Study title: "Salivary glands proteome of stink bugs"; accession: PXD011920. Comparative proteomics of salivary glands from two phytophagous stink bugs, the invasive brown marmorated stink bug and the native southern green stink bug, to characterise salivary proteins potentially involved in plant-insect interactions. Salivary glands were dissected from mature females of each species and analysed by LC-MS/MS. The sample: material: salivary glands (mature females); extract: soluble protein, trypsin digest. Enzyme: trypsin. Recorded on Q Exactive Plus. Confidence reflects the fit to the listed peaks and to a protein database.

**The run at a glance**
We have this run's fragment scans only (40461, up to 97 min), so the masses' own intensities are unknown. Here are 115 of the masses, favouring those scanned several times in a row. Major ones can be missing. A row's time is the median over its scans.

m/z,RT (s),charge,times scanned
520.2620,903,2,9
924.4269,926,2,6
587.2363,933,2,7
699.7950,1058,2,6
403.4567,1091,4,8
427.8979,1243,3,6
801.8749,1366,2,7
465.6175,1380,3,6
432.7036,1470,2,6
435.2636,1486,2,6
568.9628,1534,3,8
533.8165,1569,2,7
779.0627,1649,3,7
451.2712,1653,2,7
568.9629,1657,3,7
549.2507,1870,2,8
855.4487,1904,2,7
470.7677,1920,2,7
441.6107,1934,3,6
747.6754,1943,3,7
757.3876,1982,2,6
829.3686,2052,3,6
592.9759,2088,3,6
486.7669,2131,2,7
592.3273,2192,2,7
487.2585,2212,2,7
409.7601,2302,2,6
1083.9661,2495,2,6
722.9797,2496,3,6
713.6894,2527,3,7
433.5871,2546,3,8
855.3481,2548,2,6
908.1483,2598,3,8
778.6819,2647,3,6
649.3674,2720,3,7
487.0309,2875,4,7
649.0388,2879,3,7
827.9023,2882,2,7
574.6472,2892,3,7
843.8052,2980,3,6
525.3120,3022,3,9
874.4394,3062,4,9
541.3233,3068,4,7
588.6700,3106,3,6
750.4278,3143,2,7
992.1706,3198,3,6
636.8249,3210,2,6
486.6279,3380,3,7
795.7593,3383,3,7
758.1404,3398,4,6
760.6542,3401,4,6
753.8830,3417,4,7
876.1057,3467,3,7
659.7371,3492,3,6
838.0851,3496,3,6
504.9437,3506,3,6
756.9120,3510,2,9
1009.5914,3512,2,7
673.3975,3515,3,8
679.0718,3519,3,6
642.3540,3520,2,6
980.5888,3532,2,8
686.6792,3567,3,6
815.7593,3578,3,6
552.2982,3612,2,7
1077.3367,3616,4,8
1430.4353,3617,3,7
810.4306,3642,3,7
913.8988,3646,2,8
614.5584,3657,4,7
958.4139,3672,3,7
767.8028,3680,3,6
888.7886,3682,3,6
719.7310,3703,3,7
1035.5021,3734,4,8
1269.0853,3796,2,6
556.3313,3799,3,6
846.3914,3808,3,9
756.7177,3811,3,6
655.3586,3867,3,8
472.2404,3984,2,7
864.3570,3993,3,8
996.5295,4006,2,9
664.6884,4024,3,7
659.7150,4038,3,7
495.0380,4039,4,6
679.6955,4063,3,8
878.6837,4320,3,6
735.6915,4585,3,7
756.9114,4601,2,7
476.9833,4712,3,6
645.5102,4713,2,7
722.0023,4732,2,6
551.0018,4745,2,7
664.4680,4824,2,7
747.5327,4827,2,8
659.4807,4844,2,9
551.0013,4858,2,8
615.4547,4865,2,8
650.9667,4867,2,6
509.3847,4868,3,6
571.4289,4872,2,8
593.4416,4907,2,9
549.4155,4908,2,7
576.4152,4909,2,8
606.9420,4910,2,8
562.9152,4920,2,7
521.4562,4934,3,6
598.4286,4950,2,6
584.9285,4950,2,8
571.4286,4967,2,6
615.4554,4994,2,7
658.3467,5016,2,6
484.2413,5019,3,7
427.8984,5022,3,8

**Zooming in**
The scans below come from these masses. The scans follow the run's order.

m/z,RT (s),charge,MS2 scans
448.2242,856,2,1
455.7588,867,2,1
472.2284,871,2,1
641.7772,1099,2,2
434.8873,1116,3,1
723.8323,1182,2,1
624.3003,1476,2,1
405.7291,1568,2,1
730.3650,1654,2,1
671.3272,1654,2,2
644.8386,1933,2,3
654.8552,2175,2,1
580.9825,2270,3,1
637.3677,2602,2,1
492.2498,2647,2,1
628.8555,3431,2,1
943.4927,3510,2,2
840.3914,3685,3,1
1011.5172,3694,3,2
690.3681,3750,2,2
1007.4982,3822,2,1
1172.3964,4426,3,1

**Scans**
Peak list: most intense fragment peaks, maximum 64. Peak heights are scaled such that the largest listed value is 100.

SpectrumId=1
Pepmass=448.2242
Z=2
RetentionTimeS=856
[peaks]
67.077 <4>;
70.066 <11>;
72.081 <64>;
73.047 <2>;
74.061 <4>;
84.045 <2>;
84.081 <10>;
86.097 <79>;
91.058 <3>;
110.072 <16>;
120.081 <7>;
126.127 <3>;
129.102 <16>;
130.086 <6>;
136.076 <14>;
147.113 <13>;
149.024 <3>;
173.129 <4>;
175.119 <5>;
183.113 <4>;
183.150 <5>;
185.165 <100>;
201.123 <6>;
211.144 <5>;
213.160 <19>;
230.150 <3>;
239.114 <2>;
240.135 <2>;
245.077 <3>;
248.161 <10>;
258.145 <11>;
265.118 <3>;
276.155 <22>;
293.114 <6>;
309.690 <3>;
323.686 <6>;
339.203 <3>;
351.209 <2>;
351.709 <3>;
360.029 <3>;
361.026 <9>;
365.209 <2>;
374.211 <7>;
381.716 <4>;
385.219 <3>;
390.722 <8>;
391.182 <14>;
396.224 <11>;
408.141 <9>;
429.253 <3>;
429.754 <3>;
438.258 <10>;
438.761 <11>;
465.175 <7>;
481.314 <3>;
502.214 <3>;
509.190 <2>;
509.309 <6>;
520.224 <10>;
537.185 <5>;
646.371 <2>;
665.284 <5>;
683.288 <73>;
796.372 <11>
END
Peptide call: VIYEDEK
P(correct): 99%
Alternatives: -
Assignments: imm. V at 72.081 | imm. E-H2O at 84.045 | imm. K-NH3 at 84.081 | imm. L/I at 86.097 | y1-H2O at 129.102 | y1-NH3 at 130.086 | imm. Y at 136.076 | y1 at 147.113 | a2 at 185.165 | b2 at 213.160 | internal ED at 245.077 | y2-H2O at 258.145 | internal YE-CO at 265.118 | y2 at 276.155 | internal YE at 293.114 | y3 at 391.182 | internal YED at 408.141 | y4-H2O at 502.214 | y4 at 520.224 | internal YEDE at 537.185 | y5-H2O at 665.284 | y5 at 683.288 | y6 at 796.372

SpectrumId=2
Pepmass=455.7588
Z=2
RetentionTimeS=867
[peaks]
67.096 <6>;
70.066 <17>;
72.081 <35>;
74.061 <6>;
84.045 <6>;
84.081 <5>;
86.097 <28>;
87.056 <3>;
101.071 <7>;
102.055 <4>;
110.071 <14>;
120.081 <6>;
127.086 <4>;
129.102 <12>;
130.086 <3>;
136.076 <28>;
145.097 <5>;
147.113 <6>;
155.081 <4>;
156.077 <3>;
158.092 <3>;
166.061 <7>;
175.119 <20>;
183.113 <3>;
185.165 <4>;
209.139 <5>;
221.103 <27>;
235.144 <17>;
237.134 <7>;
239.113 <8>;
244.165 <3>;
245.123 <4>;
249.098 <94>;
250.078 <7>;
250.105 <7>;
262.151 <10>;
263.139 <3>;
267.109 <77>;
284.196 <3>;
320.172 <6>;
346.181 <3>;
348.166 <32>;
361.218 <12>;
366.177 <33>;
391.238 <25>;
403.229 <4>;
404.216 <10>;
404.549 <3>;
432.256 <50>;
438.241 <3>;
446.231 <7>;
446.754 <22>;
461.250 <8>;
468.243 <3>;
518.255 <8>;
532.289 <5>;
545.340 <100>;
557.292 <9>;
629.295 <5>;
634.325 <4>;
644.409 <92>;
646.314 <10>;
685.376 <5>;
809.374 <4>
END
Peptide call: EHVLAVSR
P(correct): 99%
Alternatives: -
Assignments: imm. V at 72.081 | imm. E-H2O at 84.045 | imm. L/I at 86.097 | a1 at 102.055 | imm. H at 110.071 | y1-NH3 at 158.092 | y1 at 175.119 | internal HV-CO at 209.139 | internal HV at 237.134 | a2 at 239.113 | y2-NH3 at 245.123 | b2-H2O at 249.098 | y2 at 262.151 | b2 at 267.109 | internal VLA at 284.196 | b3-H2O at 348.166 | y3 at 361.218 | b3 at 366.177 | y7++ at 391.238 | y4 at 432.256 | precursor-H2O++ at 446.754 | b4-H2O at 461.250 | b5-H2O at 532.289 | y5 at 545.340 | y6 at 644.409

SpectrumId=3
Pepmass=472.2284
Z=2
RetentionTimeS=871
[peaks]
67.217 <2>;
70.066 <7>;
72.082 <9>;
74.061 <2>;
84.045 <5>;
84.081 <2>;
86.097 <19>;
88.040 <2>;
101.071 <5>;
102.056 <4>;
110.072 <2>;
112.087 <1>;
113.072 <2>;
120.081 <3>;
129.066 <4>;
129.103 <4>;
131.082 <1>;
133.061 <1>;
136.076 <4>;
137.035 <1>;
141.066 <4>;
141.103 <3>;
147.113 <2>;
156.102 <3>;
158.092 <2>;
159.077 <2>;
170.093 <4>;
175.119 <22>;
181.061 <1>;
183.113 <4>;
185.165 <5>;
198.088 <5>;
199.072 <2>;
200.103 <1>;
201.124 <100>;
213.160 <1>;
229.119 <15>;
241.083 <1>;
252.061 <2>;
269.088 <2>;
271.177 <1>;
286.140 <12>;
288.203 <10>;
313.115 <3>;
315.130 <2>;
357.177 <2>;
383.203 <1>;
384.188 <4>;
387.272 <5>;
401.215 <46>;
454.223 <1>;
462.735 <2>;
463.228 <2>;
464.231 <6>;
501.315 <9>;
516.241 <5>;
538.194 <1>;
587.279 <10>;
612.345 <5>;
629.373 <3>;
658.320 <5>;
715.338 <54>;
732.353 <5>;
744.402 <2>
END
Peptide call: DIGAADPER
P(correct): 99%
Alternatives: -
Assignments: imm. P at 70.066 | imm. E-H2O at 84.045 | imm. L/I at 86.097 | a1 at 88.040 | internal GA-CO at 101.071 | imm. E at 102.056 | imm. R-NH3 at 112.087 | internal GA at 129.066 | y1-NH3 at 158.092 | y1 at 175.119 | internal GAA at 200.103 | a2 at 201.124 | b2 at 229.119 | b3 at 286.140 | internal GAAD at 315.130 | b4 at 357.177 | y3-H2O at 383.203 | y3-NH3 at 384.188 | y3 at 401.215 | precursor-H2O++ at 463.228 | y4 at 516.241 | y5 at 587.279 | y6 at 658.320 | y7 at 715.338

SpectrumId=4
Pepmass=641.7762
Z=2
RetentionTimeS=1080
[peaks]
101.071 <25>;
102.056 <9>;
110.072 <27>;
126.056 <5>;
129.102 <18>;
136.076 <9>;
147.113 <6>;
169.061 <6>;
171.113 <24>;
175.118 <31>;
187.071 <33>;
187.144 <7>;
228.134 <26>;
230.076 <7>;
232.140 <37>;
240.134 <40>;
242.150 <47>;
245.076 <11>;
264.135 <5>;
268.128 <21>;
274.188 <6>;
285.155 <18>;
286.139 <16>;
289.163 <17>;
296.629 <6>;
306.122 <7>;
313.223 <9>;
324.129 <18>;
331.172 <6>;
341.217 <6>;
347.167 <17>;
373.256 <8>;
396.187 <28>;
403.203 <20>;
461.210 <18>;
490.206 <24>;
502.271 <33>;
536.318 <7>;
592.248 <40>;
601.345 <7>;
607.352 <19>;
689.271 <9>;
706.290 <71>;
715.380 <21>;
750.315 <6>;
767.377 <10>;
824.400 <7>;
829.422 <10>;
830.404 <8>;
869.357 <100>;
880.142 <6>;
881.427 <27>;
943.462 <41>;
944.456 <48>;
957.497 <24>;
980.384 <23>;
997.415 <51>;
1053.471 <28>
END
Peptide call: EGVQYNMNDGR
P(correct): 99%
Alternatives: -
Assignments: imm. Q at 101.071 | a1 at 102.056 | imm. Y at 136.076 | b2-H2O at 169.061 | y1 at 175.118 | b2 at 187.071 | internal VQ at 228.134 | internal ND at 230.076 | y2 at 232.140 | b3-H2O at 268.128 | internal GVQ at 285.155 | b3 at 286.139 | y5++ at 296.629 | y3 at 347.167 | b4-H2O at 396.187 | y4 at 461.210 | y8-H2O++ at 490.206 | y5 at 592.248 | y6-NH3 at 689.271 | y6 at 706.290 | y7 at 869.357 | y8-NH3 at 980.384 | y8 at 997.415

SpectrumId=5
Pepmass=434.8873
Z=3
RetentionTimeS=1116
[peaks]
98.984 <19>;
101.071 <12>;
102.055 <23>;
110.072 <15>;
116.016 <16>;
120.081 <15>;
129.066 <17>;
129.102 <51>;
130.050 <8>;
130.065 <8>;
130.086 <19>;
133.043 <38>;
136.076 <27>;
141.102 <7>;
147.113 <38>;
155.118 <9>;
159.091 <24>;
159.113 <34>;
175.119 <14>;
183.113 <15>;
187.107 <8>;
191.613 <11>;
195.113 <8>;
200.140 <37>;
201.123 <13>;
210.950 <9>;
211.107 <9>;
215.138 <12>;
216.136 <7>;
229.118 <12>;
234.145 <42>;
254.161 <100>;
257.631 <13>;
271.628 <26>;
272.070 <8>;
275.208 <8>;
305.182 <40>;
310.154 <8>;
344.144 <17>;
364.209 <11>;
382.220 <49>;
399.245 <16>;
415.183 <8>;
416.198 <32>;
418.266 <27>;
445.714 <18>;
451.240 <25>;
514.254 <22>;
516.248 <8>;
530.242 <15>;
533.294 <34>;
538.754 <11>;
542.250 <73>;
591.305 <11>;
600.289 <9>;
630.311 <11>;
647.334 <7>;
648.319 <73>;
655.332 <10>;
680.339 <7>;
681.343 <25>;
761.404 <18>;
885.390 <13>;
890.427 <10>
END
Peptide call: RPQC(cam)LDDLASK
P(correct): 99%
Alternatives: -
Assignments: imm. Q at 101.071 | y1-H2O at 129.102 | y1-NH3 at 130.086 | imm. C(cam) at 133.043 | y1 at 147.113 | b3++ at 191.613 | y4-NH3++ at 201.123 | y2-H2O at 216.136 | internal LD at 229.118 | y2 at 234.145 | b2 at 254.161 | b4++ at 271.628 | y3 at 305.182 | internal LDD at 344.144 | b3-H2O at 364.209 | b3 at 382.220 | internal DDLA at 415.183 | y4 at 418.266 | a4 at 514.254 | y9-H2O++ at 516.248 | y5 at 533.294 | b4 at 542.250 | y6-H2O at 630.311 | y6 at 648.319 | b5 at 655.332 | y7 at 761.404 | b7 at 885.390

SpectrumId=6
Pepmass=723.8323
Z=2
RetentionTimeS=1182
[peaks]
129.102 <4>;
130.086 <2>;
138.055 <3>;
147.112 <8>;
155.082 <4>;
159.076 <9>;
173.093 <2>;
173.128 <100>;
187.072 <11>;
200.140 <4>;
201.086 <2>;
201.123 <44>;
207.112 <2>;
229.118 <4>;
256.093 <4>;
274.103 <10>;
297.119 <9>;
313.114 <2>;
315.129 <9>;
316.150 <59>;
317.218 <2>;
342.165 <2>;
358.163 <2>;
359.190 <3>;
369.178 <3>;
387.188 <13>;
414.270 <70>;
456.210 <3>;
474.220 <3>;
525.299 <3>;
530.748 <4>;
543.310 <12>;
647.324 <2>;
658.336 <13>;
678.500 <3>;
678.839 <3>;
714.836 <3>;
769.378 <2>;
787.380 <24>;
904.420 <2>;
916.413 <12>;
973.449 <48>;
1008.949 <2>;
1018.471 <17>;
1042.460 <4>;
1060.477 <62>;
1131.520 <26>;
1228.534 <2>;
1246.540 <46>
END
Peptide call: SLDASGEEDEPGIK
P(correct): 99%
Alternatives: -
Assignments: y1-H2O at 129.102 | y1-NH3 at 130.086 | y1 at 147.112 | internal PG at 155.082 | internal AS at 159.076 | a2 at 173.128 | internal DA at 187.072 | b2 at 201.123 | internal LD at 229.118 | internal DAS-H2O at 256.093 | internal DAS at 274.103 | b3 at 316.150 | y3 at 317.218 | a4 at 359.190 | b4-H2O at 369.178 | b4 at 387.188 | y4 at 414.270 | b5-H2O at 456.210 | b5 at 474.220 | y5-H2O at 525.299 | y10++ at 530.748 | y5 at 543.310 | y6 at 658.336 | precursor-H2O++ at 714.836 | y7-H2O at 769.378 | y7 at 787.380 | y8 at 916.413 | y9 at 973.449 | y10-H2O at 1042.460 | y10 at 1060.477 | y11 at 1131.520 | y12-H2O at 1228.534 | y12 at 1246.540

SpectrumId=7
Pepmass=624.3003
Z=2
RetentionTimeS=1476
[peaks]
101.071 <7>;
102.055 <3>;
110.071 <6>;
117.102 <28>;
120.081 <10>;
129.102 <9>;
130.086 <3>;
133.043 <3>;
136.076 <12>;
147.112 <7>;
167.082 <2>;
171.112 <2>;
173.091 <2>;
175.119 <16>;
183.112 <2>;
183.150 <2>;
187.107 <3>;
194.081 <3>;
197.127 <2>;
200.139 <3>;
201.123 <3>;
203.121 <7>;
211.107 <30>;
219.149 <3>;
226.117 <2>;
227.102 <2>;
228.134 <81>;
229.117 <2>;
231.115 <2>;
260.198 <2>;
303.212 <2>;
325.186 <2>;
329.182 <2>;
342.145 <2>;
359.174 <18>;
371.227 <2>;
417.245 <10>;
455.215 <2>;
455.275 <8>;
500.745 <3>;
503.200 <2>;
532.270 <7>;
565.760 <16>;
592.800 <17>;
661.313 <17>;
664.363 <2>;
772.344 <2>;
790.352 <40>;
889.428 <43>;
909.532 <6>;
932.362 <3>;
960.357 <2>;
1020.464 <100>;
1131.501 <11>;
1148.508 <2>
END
Peptide call: VQMVEEDLER
P(correct): 99%
Alternatives: -
Assignments: imm. Q at 101.071 | imm. E at 102.055 | y1 at 175.119 | a2 at 200.139 | internal VE-CO at 201.123 | internal MV-CO at 203.121 | b2-NH3 at 211.107 | b2 at 228.134 | internal VE at 229.117 | internal MV at 231.115 | b3-NH3 at 342.145 | b3 at 359.174 | y3 at 417.245 | y4 at 532.270 | y9-H2O++ at 565.760 | y5 at 661.313 | y6-H2O at 772.344 | y6 at 790.352 | y7 at 889.428 | y8 at 1020.464 | y9-NH3 at 1131.501

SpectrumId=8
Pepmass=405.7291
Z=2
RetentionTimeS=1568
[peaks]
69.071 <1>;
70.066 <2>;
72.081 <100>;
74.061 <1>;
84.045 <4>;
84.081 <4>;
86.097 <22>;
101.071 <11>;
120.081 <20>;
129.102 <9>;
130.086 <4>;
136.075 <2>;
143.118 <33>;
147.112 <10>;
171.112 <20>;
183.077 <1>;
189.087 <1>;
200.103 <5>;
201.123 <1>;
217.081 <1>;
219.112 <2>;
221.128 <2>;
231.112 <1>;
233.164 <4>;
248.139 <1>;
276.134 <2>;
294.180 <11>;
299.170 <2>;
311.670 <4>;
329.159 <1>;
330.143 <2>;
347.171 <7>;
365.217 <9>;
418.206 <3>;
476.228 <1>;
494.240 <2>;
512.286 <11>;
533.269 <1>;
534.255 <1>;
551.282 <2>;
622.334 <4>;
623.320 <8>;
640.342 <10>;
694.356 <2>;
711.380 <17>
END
Peptide call: VAQFAFK
P(correct): 98%
Alternatives: -
Assignments: imm. V at 72.081 | imm. Q-NH3 at 84.045 | imm. K-NH3 at 84.081 | imm. Q at 101.071 | imm. F at 120.081 | y1-H2O at 129.102 | y1-NH3 at 130.086 | a2 at 143.118 | y1 at 147.112 | b2 at 171.112 | internal AQ at 200.103 | internal FA at 219.112 | internal QF-CO at 248.139 | internal QF at 276.134 | y2 at 294.180 | b3 at 299.170 | internal AQF at 347.171 | y3 at 365.217 | internal AQFA at 418.206 | internal QFAF at 494.240 | y4 at 512.286 | y5-NH3 at 623.320 | y5 at 640.342 | y6-NH3 at 694.356 | y6 at 711.380

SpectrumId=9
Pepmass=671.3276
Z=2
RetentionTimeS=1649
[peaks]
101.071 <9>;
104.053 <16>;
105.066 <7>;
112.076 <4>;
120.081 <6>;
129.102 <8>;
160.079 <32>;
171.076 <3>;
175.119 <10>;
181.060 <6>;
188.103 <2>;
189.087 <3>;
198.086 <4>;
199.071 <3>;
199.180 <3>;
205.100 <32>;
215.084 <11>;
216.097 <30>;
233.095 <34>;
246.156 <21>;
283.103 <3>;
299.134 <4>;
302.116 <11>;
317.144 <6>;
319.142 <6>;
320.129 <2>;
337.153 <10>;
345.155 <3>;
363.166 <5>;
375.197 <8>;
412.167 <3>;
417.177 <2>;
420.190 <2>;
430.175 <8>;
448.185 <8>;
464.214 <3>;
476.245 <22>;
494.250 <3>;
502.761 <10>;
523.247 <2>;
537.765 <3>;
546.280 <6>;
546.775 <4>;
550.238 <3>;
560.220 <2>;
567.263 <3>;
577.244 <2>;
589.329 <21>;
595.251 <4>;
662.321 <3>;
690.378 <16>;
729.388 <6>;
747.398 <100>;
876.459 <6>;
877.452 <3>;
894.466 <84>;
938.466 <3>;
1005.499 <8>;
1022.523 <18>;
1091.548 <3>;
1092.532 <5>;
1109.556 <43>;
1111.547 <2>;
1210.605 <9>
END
Peptide call: MTSQFGTLTEAR
P(correct): 99%
Alternatives: -
Assignments: imm. Q at 101.071 | imm. M at 104.053 | imm. F at 120.081 | internal TS-H2O at 171.076 | y1 at 175.119 | internal SQ-CO at 188.103 | internal TS at 189.087 | internal SQ-H2O at 198.086 | a2 at 205.100 | b2-H2O at 215.084 | internal SQ at 216.097 | b2 at 233.095 | y2 at 246.156 | internal TSQ-H2O at 299.134 | b3-H2O at 302.116 | internal TSQ at 317.144 | b3 at 320.129 | internal SQF-H2O at 345.155 | internal SQF at 363.166 | y3 at 375.197 | a4 at 420.190 | b4-H2O at 430.175 | b4 at 448.185 | internal TSQF at 464.214 | y4 at 476.245 | y9-H2O++ at 502.761 | y10-H2O++ at 546.280 | b5-H2O at 577.244 | y5 at 589.329 | b5 at 595.251 | precursor-H2O++ at 662.321 | y6 at 690.378 | y7-H2O at 729.388 | y7 at 747.398 | y8-H2O at 876.459 | y8 at 894.466 | y9-NH3 at 1005.499 | y9 at 1022.523 | y10-H2O at 1091.548 | y10-NH3 at 1092.532 | y10 at 1109.556 | y11 at 1210.605

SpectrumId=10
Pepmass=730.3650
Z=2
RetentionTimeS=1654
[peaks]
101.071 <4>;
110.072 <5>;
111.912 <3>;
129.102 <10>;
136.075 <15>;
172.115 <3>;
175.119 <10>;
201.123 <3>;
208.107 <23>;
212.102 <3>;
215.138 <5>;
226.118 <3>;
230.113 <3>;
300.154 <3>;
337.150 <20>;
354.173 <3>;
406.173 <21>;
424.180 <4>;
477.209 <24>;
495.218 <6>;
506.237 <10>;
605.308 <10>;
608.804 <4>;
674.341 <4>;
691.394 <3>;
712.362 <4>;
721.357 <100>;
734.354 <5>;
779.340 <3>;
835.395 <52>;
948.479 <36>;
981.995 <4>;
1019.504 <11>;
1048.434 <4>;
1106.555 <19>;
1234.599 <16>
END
Peptide call: QPQSAITEVAMER
P(correct): 99%
Alternatives: -
Assignments: a1 at 101.071 | y1 at 175.119 | b2-H2O at 208.107 | internal IT at 215.138 | b2 at 226.118 | internal EVA at 300.154 | b3-NH3 at 337.150 | b3 at 354.173 | b4-NH3 at 424.180 | b5-NH3 at 495.218 | y4 at 506.237 | y5 at 605.308 | y11-H2O++ at 608.804 | precursor-H2O++ at 721.357 | y6 at 734.354 | y7 at 835.395 | y8 at 948.479 | y9 at 1019.504 | y10 at 1106.555 | y11 at 1234.599

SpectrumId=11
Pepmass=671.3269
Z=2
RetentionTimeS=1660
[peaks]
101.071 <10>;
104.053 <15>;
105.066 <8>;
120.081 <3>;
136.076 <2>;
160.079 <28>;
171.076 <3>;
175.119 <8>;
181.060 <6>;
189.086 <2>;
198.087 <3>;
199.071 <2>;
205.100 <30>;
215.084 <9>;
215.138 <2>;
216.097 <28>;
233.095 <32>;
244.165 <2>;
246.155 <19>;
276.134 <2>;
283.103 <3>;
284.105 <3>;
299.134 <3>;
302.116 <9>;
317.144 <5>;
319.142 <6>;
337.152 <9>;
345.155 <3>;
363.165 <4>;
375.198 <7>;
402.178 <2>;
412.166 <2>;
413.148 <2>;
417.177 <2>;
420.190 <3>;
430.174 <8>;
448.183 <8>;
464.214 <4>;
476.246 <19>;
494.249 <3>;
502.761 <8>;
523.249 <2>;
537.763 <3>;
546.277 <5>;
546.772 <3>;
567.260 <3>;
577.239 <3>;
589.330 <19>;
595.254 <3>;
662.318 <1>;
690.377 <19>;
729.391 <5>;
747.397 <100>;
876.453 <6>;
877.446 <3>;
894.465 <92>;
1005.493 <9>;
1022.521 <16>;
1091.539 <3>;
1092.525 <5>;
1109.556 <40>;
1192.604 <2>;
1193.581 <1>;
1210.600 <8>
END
The same precursor as scan 9 and at about the same time. The peaks in common include scan 9's y4, y5, y6, y7, y8, y9, y10 and y11.
Peptide call: MTSQFGTLTEAR
P(correct): 99%
Alternatives: -
Assignments: imm. Q at 101.071 | imm. M at 104.053 | imm. F at 120.081 | internal TS-H2O at 171.076 | y1 at 175.119 | internal TS at 189.086 | internal SQ-H2O at 198.087 | a2 at 205.100 | b2-H2O at 215.084 | internal TL at 215.138 | internal SQ at 216.097 | b2 at 233.095 | y2 at 246.155 | internal QF at 276.134 | internal TSQ-H2O at 299.134 | b3-H2O at 302.116 | internal TSQ at 317.144 | internal SQF-H2O at 345.155 | internal SQF at 363.165 | y3 at 375.198 | a4 at 420.190 | b4-H2O at 430.174 | b4 at 448.183 | internal TSQF at 464.214 | y4 at 476.246 | y9-H2O++ at 502.761 | y10-H2O++ at 546.277 | y10-NH3++ at 546.772 | a5 at 567.260 | b5-H2O at 577.239 | y5 at 589.330 | b5 at 595.254 | precursor-H2O++ at 662.318 | y6 at 690.377 | y7-H2O at 729.391 | y7 at 747.397 | y8-H2O at 876.453 | y8-NH3 at 877.446 | y8 at 894.465 | y9-NH3 at 1005.493 | y9 at 1022.521 | y10-H2O at 1091.539 | y10-NH3 at 1092.525 | y10 at 1109.556 | y11-NH3 at 1193.581 | y11 at 1210.600

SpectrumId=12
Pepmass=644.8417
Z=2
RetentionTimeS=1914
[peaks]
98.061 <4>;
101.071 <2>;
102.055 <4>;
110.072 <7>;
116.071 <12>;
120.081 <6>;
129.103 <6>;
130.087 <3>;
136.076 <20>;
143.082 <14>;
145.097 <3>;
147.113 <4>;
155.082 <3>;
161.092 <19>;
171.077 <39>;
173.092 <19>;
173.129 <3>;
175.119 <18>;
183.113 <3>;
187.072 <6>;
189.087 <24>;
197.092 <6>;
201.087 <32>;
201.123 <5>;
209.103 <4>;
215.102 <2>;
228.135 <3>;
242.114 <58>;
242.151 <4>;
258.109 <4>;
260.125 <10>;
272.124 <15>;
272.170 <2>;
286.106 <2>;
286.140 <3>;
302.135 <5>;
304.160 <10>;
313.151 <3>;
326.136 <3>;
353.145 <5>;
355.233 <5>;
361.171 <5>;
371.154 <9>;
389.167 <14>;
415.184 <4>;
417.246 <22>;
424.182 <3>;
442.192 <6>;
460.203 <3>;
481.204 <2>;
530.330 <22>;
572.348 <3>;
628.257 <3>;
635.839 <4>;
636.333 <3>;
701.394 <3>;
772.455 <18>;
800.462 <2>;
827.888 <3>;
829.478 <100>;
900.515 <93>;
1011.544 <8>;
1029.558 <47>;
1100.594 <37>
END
Peptide call: STAEAGELLLER
P(correct): 99%
Alternatives: -
Assignments: imm. E at 102.055 | internal TA-CO at 145.097 | internal TA-H2O at 155.082 | a2 at 161.092 | b2-H2O at 171.077 | internal TA at 173.092 | y1 at 175.119 | internal GE at 187.072 | b2 at 189.087 | internal AE at 201.087 | b3-H2O at 242.114 | internal EAG at 258.109 | b3 at 260.125 | internal AEA at 272.124 | internal TAE at 302.135 | y2 at 304.160 | a4 at 361.171 | b4-H2O at 371.154 | b4 at 389.167 | y3 at 417.246 | b5-H2O at 442.192 | b5 at 460.203 | y4 at 530.330 | b7-H2O at 628.257 | precursor-H2O++ at 635.839 | precursor-NH3++ at 636.333 | y6 at 772.455 | y7 at 829.478 | y8 at 900.515 | y9-H2O at 1011.544 | y9 at 1029.558 | y10 at 1100.594

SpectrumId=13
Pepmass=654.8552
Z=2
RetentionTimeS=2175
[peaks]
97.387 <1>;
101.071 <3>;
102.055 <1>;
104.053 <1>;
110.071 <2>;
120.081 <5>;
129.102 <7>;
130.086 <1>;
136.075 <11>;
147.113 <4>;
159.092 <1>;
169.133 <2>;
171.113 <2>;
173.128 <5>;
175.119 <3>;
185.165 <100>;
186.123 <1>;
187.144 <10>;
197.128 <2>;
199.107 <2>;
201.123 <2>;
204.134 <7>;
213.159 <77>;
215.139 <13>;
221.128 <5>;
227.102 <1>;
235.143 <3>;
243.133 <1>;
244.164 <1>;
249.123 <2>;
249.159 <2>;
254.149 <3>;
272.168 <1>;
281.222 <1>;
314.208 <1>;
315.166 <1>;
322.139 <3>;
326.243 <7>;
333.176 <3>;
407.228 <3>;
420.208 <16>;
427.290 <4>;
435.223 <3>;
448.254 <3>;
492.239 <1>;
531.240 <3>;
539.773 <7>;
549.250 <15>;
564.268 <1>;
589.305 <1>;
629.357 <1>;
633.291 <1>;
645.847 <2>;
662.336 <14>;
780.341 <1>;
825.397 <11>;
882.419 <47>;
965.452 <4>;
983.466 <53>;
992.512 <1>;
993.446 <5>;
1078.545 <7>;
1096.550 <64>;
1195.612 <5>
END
Peptide call: LVLTGYLESEGK
P(correct): 99%
Alternatives: -
Assignments: imm. E at 102.055 | y1-H2O at 129.102 | y1-NH3 at 130.086 | imm. Y at 136.075 | y1 at 147.113 | a2 at 185.165 | y2-H2O at 186.123 | internal LT-CO at 187.144 | internal LT-H2O at 197.128 | y2 at 204.134 | b2 at 213.159 | internal LT at 215.139 | internal LE at 243.133 | internal VLT at 314.208 | y3-H2O at 315.166 | internal TGY at 322.139 | b3 at 326.243 | y3 at 333.176 | y4 at 420.208 | b4 at 427.290 | internal LTGY at 435.223 | y9++ at 492.239 | y5-H2O at 531.240 | y10-H2O++ at 539.773 | y5 at 549.250 | y11-H2O++ at 589.305 | precursor-H2O++ at 645.847 | y6 at 662.336 | y7 at 825.397 | y8 at 882.419 | y9-H2O at 965.452 | y9 at 983.466 | y10-H2O at 1078.545 | y10 at 1096.550 | y11 at 1195.612

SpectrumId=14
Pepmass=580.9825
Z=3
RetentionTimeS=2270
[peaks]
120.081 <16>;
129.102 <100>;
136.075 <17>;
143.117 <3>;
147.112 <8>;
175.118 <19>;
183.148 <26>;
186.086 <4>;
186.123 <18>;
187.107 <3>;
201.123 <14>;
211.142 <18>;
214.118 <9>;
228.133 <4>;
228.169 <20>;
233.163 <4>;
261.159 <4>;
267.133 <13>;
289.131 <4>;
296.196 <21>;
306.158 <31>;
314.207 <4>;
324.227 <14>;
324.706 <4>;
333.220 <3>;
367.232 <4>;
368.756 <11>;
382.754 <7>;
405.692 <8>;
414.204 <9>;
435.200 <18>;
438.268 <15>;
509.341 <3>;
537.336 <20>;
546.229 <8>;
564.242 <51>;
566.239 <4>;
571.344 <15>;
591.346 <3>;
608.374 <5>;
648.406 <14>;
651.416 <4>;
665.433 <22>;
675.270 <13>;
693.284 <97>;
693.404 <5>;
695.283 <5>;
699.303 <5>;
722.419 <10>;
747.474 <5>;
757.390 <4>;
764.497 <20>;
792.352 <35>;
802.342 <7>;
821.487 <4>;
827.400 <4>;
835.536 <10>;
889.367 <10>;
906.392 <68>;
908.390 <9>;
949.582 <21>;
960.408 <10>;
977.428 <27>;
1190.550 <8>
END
Peptide call: VKPLLNVANVEEEMR
P(correct): 98%
Alternatives: -
Assignments: y1 at 175.118 | internal AN at 186.086 | internal NV-CO at 186.123 | b2-NH3 at 211.142 | internal NV at 214.118 | internal LN at 228.133 | b2 at 228.169 | y2-NH3 at 289.131 | y2 at 306.158 | internal PLL at 324.227 | b6-NH3++ at 324.706 | b6++ at 333.220 | b7++ at 382.754 | y3 at 435.200 | internal PLLN at 438.268 | internal PLLNV at 537.336 | y4-H2O at 546.229 | y4 at 564.242 | internal PLLNVA at 608.374 | b6-NH3 at 648.406 | b6 at 665.433 | y5-H2O at 675.270 | y5 at 693.284 | b7-NH3 at 747.474 | y13++ at 757.390 | b7 at 764.497 | y6 at 792.352 | b8 at 835.536 | y7-NH3 at 889.367 | y7 at 906.392 | b9 at 949.582 | y8-NH3 at 960.408 | y8 at 977.428 | y10 at 1190.550

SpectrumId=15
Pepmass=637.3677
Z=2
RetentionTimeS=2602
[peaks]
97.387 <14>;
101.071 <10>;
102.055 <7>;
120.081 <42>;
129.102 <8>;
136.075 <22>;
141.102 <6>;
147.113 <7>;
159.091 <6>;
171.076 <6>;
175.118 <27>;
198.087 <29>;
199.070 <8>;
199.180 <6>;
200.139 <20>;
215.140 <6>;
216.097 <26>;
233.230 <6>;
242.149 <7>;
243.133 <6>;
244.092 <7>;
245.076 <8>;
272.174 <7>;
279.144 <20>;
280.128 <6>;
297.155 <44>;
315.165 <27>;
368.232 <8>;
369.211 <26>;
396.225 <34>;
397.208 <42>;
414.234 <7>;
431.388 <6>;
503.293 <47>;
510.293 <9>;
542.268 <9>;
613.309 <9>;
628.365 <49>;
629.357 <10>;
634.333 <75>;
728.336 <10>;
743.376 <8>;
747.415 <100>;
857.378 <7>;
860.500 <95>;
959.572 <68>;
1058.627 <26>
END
Peptide call: QSVVILMGSLAR
P(correct): 99%
Alternatives: -
Assignments: a1 at 101.071 | y1 at 175.118 | b2-H2O at 198.087 | b2-NH3 at 199.070 | b2 at 216.097 | b3-H2O at 297.155 | b3 at 315.165 | b4-H2O at 396.225 | b4-NH3 at 397.208 | b4 at 414.234 | y5 at 503.293 | b5-NH3 at 510.293 | precursor-H2O++ at 628.365 | y6 at 634.333 | y7 at 747.415 | y8 at 860.500 | y9 at 959.572 | y10 at 1058.627

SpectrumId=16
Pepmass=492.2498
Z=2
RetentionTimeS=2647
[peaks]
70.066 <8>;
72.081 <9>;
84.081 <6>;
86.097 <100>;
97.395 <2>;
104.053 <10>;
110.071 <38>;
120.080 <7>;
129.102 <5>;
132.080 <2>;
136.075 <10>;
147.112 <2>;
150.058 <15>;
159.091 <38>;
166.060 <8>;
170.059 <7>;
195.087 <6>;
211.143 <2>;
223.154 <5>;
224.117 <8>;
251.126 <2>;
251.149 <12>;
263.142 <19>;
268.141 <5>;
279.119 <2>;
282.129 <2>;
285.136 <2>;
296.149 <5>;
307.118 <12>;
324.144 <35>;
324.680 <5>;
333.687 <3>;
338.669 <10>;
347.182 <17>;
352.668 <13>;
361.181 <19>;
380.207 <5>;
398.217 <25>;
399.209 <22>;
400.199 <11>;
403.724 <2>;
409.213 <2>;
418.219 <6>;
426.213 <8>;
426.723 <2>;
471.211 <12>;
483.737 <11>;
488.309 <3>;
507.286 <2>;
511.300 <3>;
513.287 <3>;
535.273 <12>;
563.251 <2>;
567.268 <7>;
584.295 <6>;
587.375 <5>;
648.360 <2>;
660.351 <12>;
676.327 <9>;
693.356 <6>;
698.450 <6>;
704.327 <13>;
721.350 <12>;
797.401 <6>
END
Peptide call: WHFLHLM
P(correct): 99%
Alternatives: -
Assignments: imm. L/I at 86.097 | imm. M at 104.053 | imm. H at 110.071 | imm. F at 120.080 | y1 at 150.058 | imm. W at 159.091 | internal LH-CO at 223.154 | internal LH at 251.149 | y2 at 263.142 | a2 at 296.149 | b2 at 324.144 | b5++ at 361.181 | internal HFL at 398.217 | y6++ at 399.209 | y3 at 400.199 | b3 at 471.211 | precursor-NH3++ at 483.737 | internal FLHL at 511.300 | y4 at 513.287 | internal HFLH at 535.273 | b4 at 584.295 | y5 at 660.351 | a5 at 693.356 | b5 at 721.350

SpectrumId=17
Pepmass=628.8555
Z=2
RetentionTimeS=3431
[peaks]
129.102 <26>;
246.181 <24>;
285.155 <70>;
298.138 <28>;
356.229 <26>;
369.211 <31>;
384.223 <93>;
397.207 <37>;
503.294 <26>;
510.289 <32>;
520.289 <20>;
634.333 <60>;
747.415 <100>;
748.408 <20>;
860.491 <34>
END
Against scan 15, this peptide measures about 17.02 Da lighter. Recurring here: that scan's y5, y6, y7 and y8. Moved by the same mass: scan 15's b3 to 298.138, b4 to 397.207.
Peptide call: (pyro)-QSVVILMGSLAR
P(correct): 90%
Alternatives: -
Assignments: b3 at 298.138 | a4 at 369.211 | b4 at 397.207 | y5 at 503.294 | b5 at 510.289 | y6 at 634.333 | y7 at 747.415 | y8 at 860.491

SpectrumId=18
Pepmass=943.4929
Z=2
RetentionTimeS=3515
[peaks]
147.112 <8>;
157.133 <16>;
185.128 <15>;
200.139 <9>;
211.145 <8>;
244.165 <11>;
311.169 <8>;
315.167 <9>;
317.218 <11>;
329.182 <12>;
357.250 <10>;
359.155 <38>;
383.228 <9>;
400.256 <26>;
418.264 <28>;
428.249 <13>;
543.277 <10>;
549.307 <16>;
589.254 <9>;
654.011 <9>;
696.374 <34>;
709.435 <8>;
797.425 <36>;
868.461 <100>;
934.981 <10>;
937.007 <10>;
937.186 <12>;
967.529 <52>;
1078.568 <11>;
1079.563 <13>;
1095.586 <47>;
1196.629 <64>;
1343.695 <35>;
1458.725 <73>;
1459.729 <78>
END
Peptide call: LASGVDFTQVATFMTGLK
P(correct): 99%
Alternatives: -
Assignments: y1 at 147.112 | a2 at 157.133 | b2 at 185.128 | a3 at 244.165 | b4-H2O at 311.169 | internal ASGV at 315.167 | y3 at 317.218 | b4 at 329.182 | internal SGVD at 359.155 | y4-H2O at 400.256 | y4 at 418.264 | b5 at 428.249 | b6 at 543.277 | y5 at 549.307 | y6 at 696.374 | y7 at 797.425 | y8 at 868.461 | precursor-NH3++ at 934.981 | y9 at 967.529 | y10-NH3 at 1078.568 | y10-NH3 isotope at 1079.563 | y10 at 1095.586 | y11 at 1196.629 | y12 at 1343.695 | y13 at 1458.725 | y13 isotope at 1459.729

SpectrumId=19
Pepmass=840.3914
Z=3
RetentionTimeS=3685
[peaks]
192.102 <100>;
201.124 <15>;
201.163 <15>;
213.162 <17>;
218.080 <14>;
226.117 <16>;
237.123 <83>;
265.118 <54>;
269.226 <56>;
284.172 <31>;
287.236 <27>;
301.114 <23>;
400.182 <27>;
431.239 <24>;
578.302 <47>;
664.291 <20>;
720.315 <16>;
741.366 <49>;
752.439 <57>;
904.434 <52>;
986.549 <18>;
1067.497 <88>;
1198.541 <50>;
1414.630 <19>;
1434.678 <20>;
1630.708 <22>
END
Peptide call: YTGDQVLLDTSQMYYYFFHK
P(correct): 90%
Alternatives: -
Assignments: a2 at 237.123 | b2 at 265.118 | y2 at 284.172 | internal GDQ at 301.114 | internal GDQV at 400.182 | y3 at 431.239 | y4 at 578.302 | b6 at 664.291 | y5 at 741.366 | y6 at 904.434 | y7 at 1067.497 | y8 at 1198.541 | b13-H2O at 1434.678

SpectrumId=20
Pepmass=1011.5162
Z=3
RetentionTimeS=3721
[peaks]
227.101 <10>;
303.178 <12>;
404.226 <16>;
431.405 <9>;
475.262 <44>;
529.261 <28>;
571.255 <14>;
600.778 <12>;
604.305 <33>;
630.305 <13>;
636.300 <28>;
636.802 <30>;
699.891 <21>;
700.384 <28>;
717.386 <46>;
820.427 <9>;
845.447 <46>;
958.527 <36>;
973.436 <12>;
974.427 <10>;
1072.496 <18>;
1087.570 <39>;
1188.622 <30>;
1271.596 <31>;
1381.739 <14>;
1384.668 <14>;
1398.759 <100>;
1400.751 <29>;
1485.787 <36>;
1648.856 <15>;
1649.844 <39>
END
Peptide call: VSN(deam)GGITPDMVQAIYSPLTELQLEATQR
P(correct): 90%
Alternatives: -
Assignments: y2 at 303.178 | y3 at 404.226 | y4 at 475.262 | b6 at 529.261 | internal PDMVQ at 571.255 | y5 at 604.305 | b7 at 630.305 | y12++ at 699.891 | y6 at 717.386 | y7 at 845.447 | y8 at 958.527 | b10 at 973.436 | b11 at 1072.496 | y9 at 1087.570 | y10 at 1188.622 | b13 at 1271.596 | y12-NH3 at 1381.739 | b14 at 1384.668 | y12 at 1398.759 | y13 at 1485.787 | y14 at 1648.856

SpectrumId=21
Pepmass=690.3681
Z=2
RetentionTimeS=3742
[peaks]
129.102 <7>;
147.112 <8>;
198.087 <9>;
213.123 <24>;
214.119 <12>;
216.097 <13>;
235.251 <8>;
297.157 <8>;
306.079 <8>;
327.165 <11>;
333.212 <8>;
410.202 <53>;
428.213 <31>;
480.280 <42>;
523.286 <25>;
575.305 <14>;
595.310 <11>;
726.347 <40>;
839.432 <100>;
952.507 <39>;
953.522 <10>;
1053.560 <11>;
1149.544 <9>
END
Peptide call: (ac)-AVNTILMDFSVK
P(correct): 99%
Alternatives: -
Assignments: y1-H2O at 129.102 | y1 at 147.112 | internal NT-H2O at 198.087 | b2 at 213.123 | internal VN at 214.119 | internal NT at 216.097 | b3 at 327.165 | y3 at 333.212 | b4-H2O at 410.202 | b4 at 428.213 | y4 at 480.280 | b5-H2O at 523.286 | y10-H2O++ at 575.305 | y5 at 595.310 | y6 at 726.347 | y7 at 839.432 | y8 at 952.507 | y9 at 1053.560

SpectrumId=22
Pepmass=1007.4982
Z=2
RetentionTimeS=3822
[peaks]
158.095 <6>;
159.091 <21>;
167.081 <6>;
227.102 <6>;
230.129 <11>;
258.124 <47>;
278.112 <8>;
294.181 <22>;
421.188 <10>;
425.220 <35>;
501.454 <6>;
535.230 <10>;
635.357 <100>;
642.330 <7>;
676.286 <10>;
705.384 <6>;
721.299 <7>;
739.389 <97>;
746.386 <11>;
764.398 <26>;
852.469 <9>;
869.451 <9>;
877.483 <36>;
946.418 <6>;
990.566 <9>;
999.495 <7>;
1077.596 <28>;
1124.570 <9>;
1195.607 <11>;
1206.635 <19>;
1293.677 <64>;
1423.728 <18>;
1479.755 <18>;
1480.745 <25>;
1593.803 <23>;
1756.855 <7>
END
Peptide call: WAYNWSESLLEPIMFK
P(correct): 90%
Alternatives: -
Assignments: imm. W at 159.091 | internal EP at 227.102 | a2 at 230.129 | b2 at 258.124 | internal YN at 278.112 | y2 at 294.181 | b3 at 421.188 | y3 at 425.220 | b4 at 535.230 | y5 at 635.357 | b5 at 721.299 | y6-H2O at 746.386 | y6 at 764.398 | y7 at 877.483 | y8 at 990.566 | y9 at 1077.596 | y10 at 1206.635 | y11 at 1293.677 | y12 at 1479.755 | y13 at 1593.803 | y14 at 1756.855

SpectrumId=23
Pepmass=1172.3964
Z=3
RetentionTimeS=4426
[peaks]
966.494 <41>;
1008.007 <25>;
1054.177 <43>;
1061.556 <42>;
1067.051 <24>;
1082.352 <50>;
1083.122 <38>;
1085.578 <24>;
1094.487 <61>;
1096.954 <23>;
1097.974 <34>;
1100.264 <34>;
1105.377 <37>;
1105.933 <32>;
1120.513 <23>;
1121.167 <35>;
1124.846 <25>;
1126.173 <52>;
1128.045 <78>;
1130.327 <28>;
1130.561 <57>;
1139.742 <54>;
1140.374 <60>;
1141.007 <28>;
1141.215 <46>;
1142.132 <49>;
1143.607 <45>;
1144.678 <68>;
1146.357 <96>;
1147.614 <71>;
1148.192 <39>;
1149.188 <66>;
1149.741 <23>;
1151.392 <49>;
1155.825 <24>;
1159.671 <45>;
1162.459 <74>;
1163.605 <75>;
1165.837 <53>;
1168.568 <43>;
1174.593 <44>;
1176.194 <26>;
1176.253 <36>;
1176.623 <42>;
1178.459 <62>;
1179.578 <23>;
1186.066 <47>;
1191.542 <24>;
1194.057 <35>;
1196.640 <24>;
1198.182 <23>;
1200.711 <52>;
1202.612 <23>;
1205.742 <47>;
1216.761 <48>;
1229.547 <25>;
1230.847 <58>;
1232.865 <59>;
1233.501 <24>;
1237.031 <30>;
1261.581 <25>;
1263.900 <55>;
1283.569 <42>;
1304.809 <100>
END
Peptide call: no peptide assigned

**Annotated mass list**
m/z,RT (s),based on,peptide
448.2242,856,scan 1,VIYEDEK
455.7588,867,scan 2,EHVLAVSR
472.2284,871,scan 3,DIGAADPER
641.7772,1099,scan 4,EGVQYNMNDGR
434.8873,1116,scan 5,RPQC(cam)LDDLASK
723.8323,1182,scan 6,SLDASGEEDEPGIK
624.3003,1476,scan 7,VQMVEEDLER
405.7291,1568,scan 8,VAQFAFK
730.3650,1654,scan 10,QPQSAITEVAMER
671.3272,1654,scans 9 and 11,MTSQFGTLTEAR
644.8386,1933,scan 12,STAEAGELLLER
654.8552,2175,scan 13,LVLTGYLESEGK
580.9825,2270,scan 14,VKPLLNVANVEEEMR
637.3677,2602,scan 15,QSVVILMGSLAR
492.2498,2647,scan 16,WHFLHLM
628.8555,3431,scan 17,(pyro)-QSVVILMGSLAR
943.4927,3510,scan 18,LASGVDFTQVATFMTGLK
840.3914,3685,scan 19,YTGDQVLLDTSQMYYYFFHK
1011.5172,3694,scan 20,VSN(deam)GGITPDMVQAIYSPLTELQLEATQR
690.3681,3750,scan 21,(ac)-AVNTILMDFSVK
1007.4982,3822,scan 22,WAYNWSESLLEPIMFK
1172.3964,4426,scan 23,no label